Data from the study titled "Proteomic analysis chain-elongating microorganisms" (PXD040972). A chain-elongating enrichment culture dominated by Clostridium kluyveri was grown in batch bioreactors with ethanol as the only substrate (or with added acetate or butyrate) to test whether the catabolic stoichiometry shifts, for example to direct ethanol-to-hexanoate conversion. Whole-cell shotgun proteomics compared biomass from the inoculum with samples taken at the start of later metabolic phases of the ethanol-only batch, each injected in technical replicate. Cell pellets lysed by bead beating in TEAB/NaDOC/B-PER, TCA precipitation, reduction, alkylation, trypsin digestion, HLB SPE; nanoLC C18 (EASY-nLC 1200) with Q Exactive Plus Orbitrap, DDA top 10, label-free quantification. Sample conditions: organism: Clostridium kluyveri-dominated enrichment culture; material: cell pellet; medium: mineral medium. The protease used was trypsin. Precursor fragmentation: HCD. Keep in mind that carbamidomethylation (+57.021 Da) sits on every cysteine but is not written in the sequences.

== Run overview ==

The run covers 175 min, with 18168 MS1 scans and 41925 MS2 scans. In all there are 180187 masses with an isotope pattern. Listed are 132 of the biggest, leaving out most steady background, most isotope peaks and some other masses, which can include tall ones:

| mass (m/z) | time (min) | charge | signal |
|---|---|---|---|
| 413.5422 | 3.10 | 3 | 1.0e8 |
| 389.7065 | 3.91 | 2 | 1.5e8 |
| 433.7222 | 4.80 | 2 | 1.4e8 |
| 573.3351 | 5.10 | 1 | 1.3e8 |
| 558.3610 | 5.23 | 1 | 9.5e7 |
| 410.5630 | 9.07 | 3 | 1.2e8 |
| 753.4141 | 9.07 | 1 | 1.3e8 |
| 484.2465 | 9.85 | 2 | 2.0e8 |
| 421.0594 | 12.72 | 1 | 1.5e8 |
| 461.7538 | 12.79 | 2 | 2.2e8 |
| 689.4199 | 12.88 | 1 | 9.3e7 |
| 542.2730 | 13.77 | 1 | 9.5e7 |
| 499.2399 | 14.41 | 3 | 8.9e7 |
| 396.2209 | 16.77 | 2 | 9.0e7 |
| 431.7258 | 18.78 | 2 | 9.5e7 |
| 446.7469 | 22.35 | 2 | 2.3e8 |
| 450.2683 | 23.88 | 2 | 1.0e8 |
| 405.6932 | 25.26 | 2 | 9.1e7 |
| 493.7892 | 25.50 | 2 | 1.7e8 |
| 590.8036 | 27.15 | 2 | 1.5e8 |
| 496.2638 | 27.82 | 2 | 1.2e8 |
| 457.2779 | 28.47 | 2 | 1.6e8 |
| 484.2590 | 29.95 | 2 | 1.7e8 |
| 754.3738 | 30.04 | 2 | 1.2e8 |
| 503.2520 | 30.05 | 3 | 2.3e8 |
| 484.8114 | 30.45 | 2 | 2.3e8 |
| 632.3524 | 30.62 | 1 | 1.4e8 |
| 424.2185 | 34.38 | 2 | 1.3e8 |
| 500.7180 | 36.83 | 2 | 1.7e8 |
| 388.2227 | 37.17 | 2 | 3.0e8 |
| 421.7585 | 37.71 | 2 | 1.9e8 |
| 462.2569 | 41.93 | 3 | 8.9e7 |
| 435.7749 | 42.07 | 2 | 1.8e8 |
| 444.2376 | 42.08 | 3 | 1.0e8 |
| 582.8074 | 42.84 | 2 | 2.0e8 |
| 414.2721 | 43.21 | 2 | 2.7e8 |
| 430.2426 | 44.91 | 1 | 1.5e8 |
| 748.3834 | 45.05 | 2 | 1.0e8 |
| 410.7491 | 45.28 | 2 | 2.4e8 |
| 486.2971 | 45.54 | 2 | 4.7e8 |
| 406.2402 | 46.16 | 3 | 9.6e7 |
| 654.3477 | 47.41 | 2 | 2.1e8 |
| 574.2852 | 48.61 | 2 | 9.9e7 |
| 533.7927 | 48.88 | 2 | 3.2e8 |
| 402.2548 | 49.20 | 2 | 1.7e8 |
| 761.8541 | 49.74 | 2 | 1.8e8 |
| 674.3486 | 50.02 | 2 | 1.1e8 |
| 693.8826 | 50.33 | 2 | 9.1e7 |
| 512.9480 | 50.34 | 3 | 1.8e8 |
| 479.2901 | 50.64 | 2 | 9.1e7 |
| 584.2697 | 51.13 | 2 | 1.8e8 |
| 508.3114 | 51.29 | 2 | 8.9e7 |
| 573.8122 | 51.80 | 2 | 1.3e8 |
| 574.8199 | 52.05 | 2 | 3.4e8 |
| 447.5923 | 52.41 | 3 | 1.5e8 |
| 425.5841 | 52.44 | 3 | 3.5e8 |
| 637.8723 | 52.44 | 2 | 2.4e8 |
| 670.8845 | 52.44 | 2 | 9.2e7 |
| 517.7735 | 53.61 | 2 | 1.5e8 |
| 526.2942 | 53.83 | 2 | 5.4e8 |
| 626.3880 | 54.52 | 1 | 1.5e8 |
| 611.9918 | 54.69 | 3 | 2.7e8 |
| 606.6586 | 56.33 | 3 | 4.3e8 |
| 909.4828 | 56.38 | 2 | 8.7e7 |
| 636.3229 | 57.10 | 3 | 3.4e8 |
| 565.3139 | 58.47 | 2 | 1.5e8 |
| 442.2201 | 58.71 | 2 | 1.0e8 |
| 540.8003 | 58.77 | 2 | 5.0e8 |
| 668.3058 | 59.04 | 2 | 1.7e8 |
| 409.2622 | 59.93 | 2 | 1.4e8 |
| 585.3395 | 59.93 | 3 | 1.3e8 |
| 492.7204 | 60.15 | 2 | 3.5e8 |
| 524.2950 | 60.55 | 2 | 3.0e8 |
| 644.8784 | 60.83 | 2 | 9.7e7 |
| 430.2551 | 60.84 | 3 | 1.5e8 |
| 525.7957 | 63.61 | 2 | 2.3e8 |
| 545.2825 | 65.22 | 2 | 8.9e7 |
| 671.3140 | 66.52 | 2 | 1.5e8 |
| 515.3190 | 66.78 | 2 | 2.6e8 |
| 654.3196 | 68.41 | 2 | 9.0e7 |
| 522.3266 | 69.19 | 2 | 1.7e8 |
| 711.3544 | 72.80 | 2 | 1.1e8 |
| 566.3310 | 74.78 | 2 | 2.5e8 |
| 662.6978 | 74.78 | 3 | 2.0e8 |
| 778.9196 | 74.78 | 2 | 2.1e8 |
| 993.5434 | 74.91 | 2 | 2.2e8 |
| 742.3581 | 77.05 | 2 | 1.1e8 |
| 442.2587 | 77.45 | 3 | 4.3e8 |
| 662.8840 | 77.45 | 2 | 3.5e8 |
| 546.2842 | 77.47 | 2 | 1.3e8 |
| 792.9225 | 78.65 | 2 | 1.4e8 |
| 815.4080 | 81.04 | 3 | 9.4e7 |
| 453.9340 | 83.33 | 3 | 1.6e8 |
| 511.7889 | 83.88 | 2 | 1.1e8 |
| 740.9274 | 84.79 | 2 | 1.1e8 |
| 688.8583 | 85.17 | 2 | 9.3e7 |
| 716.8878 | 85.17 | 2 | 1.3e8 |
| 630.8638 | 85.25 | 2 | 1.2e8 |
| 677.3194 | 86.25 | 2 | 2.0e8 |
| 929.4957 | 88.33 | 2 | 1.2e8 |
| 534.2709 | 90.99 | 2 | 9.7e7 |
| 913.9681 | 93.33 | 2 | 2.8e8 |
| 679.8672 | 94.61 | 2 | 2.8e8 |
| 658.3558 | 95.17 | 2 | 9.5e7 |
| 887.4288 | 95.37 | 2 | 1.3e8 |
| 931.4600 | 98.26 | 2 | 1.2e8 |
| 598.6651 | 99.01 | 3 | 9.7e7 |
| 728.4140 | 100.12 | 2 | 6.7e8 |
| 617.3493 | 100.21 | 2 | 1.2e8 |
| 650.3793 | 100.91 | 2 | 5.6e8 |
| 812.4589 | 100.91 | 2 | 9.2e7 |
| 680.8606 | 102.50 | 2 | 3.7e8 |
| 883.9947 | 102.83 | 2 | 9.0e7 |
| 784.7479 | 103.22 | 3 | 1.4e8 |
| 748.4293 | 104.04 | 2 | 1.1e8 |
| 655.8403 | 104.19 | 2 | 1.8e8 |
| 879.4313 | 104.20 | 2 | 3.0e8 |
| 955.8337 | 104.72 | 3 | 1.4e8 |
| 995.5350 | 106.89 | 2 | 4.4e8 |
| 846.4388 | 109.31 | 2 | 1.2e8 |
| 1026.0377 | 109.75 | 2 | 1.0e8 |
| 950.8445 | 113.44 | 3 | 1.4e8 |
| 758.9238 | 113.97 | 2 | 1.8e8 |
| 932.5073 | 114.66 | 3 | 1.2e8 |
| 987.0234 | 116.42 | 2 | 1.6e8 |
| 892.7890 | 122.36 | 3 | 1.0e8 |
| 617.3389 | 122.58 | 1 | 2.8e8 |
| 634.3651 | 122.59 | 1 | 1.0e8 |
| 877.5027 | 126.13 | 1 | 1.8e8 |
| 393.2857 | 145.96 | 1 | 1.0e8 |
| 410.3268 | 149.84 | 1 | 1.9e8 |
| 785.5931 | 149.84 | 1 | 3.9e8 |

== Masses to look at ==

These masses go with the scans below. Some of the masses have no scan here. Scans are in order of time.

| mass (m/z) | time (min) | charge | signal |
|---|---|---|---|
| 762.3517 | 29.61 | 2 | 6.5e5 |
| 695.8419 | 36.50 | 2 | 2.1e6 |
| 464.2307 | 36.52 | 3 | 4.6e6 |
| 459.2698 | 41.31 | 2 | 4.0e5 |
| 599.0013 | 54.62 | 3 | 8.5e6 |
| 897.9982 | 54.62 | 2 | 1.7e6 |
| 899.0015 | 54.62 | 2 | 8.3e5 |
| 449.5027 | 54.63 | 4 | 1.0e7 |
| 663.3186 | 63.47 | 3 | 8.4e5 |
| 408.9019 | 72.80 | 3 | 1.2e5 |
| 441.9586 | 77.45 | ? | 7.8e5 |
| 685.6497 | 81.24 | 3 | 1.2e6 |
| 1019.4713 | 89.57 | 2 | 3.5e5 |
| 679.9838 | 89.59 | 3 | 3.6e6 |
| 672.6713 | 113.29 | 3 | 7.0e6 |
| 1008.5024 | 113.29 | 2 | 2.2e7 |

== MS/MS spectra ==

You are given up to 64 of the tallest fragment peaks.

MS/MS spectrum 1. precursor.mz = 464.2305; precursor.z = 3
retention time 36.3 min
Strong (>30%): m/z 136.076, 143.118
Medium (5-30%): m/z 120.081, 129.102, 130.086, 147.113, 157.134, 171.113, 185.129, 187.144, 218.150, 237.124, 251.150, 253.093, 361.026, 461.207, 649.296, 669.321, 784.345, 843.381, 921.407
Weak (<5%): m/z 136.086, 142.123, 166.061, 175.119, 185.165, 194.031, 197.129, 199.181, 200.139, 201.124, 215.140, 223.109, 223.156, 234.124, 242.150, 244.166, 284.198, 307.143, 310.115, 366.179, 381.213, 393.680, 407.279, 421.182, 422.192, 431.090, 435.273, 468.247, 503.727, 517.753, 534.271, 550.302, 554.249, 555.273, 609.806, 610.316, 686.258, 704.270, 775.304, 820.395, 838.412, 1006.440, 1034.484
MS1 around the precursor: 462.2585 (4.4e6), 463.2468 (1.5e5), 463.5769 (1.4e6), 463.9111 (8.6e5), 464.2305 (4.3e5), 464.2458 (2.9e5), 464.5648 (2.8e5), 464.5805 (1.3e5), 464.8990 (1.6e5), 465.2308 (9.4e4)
Proposed sequence: AVITYGHDLNCK 99%
Labelled peaks: 129.10 y1-H2O; 130.09 y1-NH3; 136.08 imm. Y; 143.12 a2; 147.11 y1; 171.11 b2; 187.14 int(IT-CO); 197.13 int(IT-H2O); 215.14 int(IT); 253.09 int(HD); 284.20 b3; 307.14 y2; 310.12 int(GHD); 366.18 int(HDL); 393.68 y6^2; 421.18 y3; 422.19 y7^2; 503.73 y8^2; 534.27 y4; 554.25 y9^2; 649.30 y5; 843.38 y7; 1006.44 y8

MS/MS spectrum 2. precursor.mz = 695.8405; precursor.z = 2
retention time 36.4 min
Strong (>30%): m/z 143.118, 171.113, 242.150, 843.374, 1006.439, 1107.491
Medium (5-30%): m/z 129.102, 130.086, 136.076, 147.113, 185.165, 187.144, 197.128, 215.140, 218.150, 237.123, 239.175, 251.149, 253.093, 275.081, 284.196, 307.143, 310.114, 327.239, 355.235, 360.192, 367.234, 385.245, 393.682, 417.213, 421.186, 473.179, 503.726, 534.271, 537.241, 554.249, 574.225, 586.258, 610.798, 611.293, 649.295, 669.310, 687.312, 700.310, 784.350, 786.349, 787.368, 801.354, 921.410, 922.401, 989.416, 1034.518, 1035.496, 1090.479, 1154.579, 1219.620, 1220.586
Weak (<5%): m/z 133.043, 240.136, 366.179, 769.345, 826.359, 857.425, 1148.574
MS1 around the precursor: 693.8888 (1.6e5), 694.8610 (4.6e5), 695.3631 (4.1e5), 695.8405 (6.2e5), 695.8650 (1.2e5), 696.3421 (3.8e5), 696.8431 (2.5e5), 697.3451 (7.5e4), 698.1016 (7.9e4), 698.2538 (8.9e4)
The same neutral mass as scan 1, at another charge and at about the same time. The peaks in common include scan 1's y3, y4, y5, y6^2, y7, y8, y8^2 and y9^2.
Proposed sequence: AVITYGHDLNCK 99%
Labelled peaks: 129.10 y1-H2O; 130.09 y1-NH3; 133.04 imm. C(cam); 136.08 imm. Y; 143.12 a2; 147.11 y1; 171.11 b2; 187.14 int(IT-CO); 197.13 int(IT-H2O); 215.14 int(IT); 253.09 int(HD); 275.08 int(NC); 284.20 b3; 307.14 y2; 310.11 int(GHD); 366.18 int(HDL); 367.23 b4-H2O; 385.25 b4; 393.68 y6^2; 421.19 y3; 473.18 int(YGHD); 503.73 y8^2; 534.27 y4; 554.25 y9^2; 610.80 y10^2; 649.30 y5; 786.35 y6; 826.36 y7-NH3; 843.37 y7; 857.43 b8; 989.42 y8-NH3; 1006.44 y8; 1107.49 y9; 1220.59 y10

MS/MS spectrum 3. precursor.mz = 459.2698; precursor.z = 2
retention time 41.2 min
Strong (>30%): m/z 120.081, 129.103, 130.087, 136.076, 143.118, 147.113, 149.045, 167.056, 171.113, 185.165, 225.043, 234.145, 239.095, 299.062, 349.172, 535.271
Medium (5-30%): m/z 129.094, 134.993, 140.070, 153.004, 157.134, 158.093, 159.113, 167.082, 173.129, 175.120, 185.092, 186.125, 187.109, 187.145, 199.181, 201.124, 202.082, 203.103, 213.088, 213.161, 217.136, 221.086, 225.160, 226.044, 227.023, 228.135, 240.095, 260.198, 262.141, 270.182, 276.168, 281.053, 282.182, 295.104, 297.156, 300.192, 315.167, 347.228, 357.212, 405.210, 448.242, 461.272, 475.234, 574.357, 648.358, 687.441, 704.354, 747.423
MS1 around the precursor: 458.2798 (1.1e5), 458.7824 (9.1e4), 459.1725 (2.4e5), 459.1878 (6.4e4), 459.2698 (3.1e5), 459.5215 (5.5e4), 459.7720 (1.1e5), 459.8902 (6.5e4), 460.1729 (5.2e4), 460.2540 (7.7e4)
Proposed sequence: GIVISVN[Deamidated]SK 99%
Labelled peaks: 129.10 y1-H2O; 130.09 y1-NH3; 143.12 a2; 147.11 y1; 171.11 b2; 234.15 y2; 270.18 b3; 282.18 int(VIS-H2O); 300.19 int(VIS); 349.17 y3; 448.24 y4; 535.27 y5; 648.36 y6; 747.42 y7

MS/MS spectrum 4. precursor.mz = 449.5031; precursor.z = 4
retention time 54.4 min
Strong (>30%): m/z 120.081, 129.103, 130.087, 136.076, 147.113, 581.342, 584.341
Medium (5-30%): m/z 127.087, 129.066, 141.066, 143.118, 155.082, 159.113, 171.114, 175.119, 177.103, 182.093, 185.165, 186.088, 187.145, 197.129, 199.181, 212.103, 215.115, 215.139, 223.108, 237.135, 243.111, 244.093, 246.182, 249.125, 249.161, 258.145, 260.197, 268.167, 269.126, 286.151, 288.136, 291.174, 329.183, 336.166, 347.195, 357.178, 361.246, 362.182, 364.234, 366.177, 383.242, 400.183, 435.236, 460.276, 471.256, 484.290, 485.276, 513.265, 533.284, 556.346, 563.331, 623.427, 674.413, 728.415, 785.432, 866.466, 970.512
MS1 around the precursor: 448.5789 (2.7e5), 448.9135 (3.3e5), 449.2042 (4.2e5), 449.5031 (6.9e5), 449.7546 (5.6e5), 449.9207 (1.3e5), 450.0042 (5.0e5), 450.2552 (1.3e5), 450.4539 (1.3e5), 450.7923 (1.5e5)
Proposed sequence: VKDAGIIGAGGAGFPTHVK 99%
Labelled peaks: 120.08 imm. F; 129.10 y1-H2O; 130.09 y1-NH3; 147.11 y1; 186.09 int(GAG); 243.11 int(GAGG); 244.09 int(DAG); 246.18 y2; 291.17 y5^2; 336.17 int(PTH); 357.18 int(DAGI); 383.24 y3; 435.24 int(PTHV); 471.26 b5; 484.29 y4; 556.35 a6; 563.33 y5-H2O; 581.34 y5; 584.34 b6; 728.42 y6; 785.43 y7; 970.51 y10

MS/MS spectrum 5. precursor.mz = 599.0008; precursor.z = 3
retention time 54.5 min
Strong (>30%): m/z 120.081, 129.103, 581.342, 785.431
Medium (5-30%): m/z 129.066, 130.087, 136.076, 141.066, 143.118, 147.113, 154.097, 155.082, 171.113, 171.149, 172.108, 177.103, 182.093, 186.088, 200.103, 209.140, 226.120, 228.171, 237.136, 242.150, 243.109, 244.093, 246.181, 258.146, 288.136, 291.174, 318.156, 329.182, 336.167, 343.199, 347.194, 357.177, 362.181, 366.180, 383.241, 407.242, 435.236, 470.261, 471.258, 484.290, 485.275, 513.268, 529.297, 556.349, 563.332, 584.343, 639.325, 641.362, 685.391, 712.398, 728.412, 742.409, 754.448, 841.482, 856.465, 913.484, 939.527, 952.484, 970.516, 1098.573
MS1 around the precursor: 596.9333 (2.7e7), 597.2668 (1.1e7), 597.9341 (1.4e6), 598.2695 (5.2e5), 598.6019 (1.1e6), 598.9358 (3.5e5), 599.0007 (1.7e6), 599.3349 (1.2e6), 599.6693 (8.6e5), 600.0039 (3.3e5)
The same neutral mass as scan 4, in a different charge state and at about the same time. Recurring here: that scan's y2, y3, y4, y5, y5^2, y6, y7 and y10.
Proposed sequence: VKDAGIIGAGGAGFPTHVK 99%
Labelled peaks: 120.08 imm. F; 129.07 int(AG); 129.10 y1-H2O; 130.09 y1-NH3; 143.12 int(GI-CO); 147.11 y1; 171.11 int(GI); 186.09 int(GAG); 209.14 int(HV-CO); 228.17 b2; 237.14 int(HV); 242.15 int(AGI); 243.11 int(GAGG); 244.09 int(DAG); 246.18 y2; 291.17 y5^2; 318.16 int(PTH-H2O); 336.17 int(PTH); 343.20 b3; 357.18 int(DAGI); 383.24 y3; 435.24 int(PTHV); 471.26 b5; 484.29 y4; 556.35 a6; 563.33 y5-H2O; 581.34 y5; 584.34 b6; 728.41 y6; 754.45 b8; 785.43 y7; 856.47 y8; 913.48 y9; 939.53 b11; 970.52 y10; 1098.57 y12

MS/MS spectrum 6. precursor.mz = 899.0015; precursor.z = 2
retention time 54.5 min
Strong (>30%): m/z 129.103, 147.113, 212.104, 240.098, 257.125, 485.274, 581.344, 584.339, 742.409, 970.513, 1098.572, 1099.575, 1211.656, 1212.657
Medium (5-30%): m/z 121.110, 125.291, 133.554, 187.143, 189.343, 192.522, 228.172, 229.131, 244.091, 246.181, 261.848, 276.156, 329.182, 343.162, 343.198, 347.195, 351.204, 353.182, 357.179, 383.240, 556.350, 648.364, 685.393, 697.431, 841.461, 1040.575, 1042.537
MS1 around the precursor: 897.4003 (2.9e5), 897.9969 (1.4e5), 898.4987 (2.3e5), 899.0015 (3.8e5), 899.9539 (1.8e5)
Proposed sequence: VKDAGIIGAGGAGFPTHVK picked at isotope +2 99%
Labelled peaks: 129.10 y1-H2O; 147.11 y1; 228.17 b2; 244.09 int(DAG); 246.18 y2; 257.13 int(AGGA); 343.20 b3; 357.18 int(DAGI); 383.24 y3; 556.35 a6; 581.34 y5; 584.34 b6; 697.43 b7; 970.51 y10; 1098.57 y12; 1099.58 y12 isotope; 1211.66 y13; 1212.66 y13 isotope

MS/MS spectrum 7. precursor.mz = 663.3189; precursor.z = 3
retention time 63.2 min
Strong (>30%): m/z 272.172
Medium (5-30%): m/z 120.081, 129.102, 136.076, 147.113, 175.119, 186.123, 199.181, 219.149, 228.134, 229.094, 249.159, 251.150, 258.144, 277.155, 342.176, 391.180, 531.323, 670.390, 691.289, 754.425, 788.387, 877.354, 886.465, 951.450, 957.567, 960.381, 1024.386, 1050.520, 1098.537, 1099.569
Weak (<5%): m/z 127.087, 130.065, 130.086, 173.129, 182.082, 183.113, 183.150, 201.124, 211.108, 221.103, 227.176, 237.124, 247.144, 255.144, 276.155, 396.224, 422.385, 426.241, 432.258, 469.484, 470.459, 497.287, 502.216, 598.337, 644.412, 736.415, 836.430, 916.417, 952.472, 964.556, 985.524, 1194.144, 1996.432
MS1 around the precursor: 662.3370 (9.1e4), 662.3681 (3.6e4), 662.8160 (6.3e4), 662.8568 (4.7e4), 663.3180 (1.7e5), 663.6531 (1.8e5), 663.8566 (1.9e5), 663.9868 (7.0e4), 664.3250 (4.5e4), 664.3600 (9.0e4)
Proposed sequence: FVIHTVGPIM[Oxidation]GEGNEDEK 99%
Labelled peaks: 120.08 imm. F; 129.10 y1-H2O; 130.09 y1-NH3; 147.11 y1; 219.15 a2; 247.14 b2; 258.14 y2-H2O; 276.16 y2; 391.18 y3; 426.24 b8^2; 497.29 b4; 502.22 y4-H2O; 598.34 b5; 691.29 y6; 736.42 b7-H2O; 754.43 b7; 877.35 y8; 964.56 b9; 1024.39 y9

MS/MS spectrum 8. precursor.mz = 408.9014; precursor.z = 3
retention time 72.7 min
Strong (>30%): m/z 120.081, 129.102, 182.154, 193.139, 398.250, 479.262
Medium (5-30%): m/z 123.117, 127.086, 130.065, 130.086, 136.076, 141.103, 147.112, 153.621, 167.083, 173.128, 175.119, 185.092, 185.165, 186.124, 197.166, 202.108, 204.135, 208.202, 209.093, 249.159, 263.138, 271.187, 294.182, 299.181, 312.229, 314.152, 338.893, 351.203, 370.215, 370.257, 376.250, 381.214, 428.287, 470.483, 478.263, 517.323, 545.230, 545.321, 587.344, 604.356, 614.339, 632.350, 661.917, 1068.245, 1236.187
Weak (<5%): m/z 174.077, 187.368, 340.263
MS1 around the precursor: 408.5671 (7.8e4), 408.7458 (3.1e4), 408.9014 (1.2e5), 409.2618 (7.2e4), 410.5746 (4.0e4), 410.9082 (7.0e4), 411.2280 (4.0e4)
Proposed sequence: RAAVFSIGAFGK picked at isotope +1 99%
Labelled peaks: 120.08 imm. F; 129.10 y1-H2O; 130.09 y1-NH3; 147.11 y1; 186.12 y2-H2O; 204.14 y2; 271.19 a3; 299.18 b3; 351.20 y3; 370.26 a4; 398.25 b4; 479.26 y5; 517.32 a5; 545.32 b5; 604.36 a6; 614.34 b6-H2O; 632.35 b6

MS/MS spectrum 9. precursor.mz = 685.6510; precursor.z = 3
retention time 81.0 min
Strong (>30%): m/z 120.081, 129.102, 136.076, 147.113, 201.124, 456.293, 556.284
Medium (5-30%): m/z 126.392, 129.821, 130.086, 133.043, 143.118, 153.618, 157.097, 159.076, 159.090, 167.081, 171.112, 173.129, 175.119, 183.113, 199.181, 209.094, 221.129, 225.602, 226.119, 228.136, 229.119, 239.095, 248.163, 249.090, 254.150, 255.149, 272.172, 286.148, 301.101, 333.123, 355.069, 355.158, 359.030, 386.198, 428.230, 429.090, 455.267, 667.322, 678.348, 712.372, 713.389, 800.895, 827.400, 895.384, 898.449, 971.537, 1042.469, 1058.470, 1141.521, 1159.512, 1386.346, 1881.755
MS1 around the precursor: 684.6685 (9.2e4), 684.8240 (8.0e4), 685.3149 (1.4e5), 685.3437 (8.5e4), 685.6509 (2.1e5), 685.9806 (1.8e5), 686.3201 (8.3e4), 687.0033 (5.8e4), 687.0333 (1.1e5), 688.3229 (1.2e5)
Proposed sequence: M[Oxidation]TTVEGLFTCADGVGASGHK picked at isotope +1 90%
Labelled peaks: 120.08 imm. F; 129.10 y1-H2O; 130.09 y1-NH3; 133.04 imm. C(cam); 147.11 y1; 228.14 int(VGA); 249.09 b2; 333.12 int(TCA); 428.23 y4; 556.28 y6; 712.37 y8; 827.40 y9; 1058.47 y11; 1159.51 y12

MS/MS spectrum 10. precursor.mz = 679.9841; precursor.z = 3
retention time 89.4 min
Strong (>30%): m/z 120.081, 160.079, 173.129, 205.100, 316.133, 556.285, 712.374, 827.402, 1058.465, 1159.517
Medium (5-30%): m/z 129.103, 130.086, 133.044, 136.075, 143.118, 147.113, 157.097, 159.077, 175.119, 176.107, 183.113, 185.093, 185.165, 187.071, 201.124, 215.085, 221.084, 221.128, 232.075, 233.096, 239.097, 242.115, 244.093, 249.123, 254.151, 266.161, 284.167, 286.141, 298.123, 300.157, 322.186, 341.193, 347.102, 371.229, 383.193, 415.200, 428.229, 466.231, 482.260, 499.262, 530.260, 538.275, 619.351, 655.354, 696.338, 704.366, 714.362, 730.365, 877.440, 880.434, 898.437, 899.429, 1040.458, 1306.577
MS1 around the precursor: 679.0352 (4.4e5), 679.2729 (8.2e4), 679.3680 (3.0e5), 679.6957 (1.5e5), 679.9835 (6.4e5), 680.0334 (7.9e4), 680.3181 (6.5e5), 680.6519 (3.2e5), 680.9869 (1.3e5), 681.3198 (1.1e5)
Proposed sequence: MTTVEGLFTCADGVGASGHK 99%
Labelled peaks: 120.08 imm. F; 129.10 y1-H2O; 130.09 y1-NH3; 133.04 imm. C(cam); 147.11 y1; 157.10 int(GV); 159.08 int(AS); 173.13 int(TV-CO); 183.11 int(TV-H2O); 187.07 int(EG); 201.12 int(TV); 205.10 a2; 215.09 b2-H2O; 221.13 int(FT-CO); 232.08 int(CA); 233.10 b2; 244.09 int(ADG); 249.12 int(FT); 266.16 y2-H2O; 284.17 y2; 286.14 int(VEG); 300.16 int(EGL); 316.13 b3-H2O; 341.19 y3; 347.10 int(CAD); 415.20 b4-H2O; 428.23 y4; 499.26 y5; 538.28 y6-H2O; 556.29 y6; 655.35 y7; 712.37 y8; 827.40 y9; 880.43 y10-H2O; 898.44 y10; 1040.46 y11-H2O; 1058.47 y11; 1159.52 y12; 1306.58 y13

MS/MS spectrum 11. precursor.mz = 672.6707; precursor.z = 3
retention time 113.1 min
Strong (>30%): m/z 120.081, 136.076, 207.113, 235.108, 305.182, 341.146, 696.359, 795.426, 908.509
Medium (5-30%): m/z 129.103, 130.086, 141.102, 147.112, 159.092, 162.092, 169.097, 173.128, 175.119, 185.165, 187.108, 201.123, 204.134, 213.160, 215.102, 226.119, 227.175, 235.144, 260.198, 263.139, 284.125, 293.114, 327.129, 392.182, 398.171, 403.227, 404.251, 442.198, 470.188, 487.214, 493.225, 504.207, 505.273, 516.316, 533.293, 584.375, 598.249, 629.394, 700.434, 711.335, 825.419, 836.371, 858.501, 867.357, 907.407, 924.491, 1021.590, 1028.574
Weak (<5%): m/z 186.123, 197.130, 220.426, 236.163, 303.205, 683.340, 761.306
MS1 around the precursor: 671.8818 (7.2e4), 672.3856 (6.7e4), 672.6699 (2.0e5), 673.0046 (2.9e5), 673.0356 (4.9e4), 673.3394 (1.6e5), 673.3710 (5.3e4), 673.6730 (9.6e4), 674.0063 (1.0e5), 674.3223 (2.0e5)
Proposed sequence: SFYPAGDEQILVYEVTGK 99%
Labelled peaks: 120.08 imm. F; 129.10 y1-H2O; 130.09 y1-NH3; 136.08 imm. Y; 141.10 int(PA-CO); 147.11 y1; 169.10 int(PA); 173.13 int(VT-CO); 185.17 int(LV-CO); 186.12 y2-H2O; 187.11 y2-NH3; 201.12 int(VT); 204.13 y2; 207.11 a2; 213.16 int(LV); 226.12 int(PAG); 227.18 int(IL); 235.11 b2; 235.14 int(VY-CO); 263.14 int(VY); 293.11 int(YE); 305.18 y3; 341.15 int(PAGD); 392.18 int(VYE); 398.17 b3; 404.25 y4; 470.19 int(PAGDE); 533.29 y5; 598.25 int(PAGDEQ); 696.36 y6; 795.43 y7; 867.36 b8; 908.51 y8; 1021.59 y9

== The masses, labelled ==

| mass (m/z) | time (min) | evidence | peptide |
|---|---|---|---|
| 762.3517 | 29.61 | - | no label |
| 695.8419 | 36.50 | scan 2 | AVITYGHDLNCK |
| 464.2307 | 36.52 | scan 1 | AVITYGHDLNCK |
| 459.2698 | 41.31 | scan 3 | GIVISVN[Deamidated]SK |
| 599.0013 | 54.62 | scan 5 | VKDAGIIGAGGAGFPTHVK |
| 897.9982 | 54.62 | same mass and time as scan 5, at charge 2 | VKDAGIIGAGGAGFPTHVK |
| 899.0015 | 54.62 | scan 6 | VKDAGIIGAGGAGFPTHVK picked at isotope +2 |
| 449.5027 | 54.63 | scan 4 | VKDAGIIGAGGAGFPTHVK |
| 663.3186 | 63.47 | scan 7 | FVIHTVGPIM[Oxidation]GEGNEDEK |
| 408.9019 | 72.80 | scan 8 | RAAVFSIGAFGK picked at isotope +1 |
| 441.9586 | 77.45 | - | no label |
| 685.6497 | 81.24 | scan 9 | M[Oxidation]TTVEGLFTCADGVGASGHK picked at isotope +1 |
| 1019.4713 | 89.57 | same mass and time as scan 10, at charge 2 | MTTVEGLFTCADGVGASGHK |
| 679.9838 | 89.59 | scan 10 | MTTVEGLFTCADGVGASGHK |
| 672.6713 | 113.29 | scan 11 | SFYPAGDEQILVYEVTGK |
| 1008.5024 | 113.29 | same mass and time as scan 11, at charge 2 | SFYPAGDEQILVYEVTGK |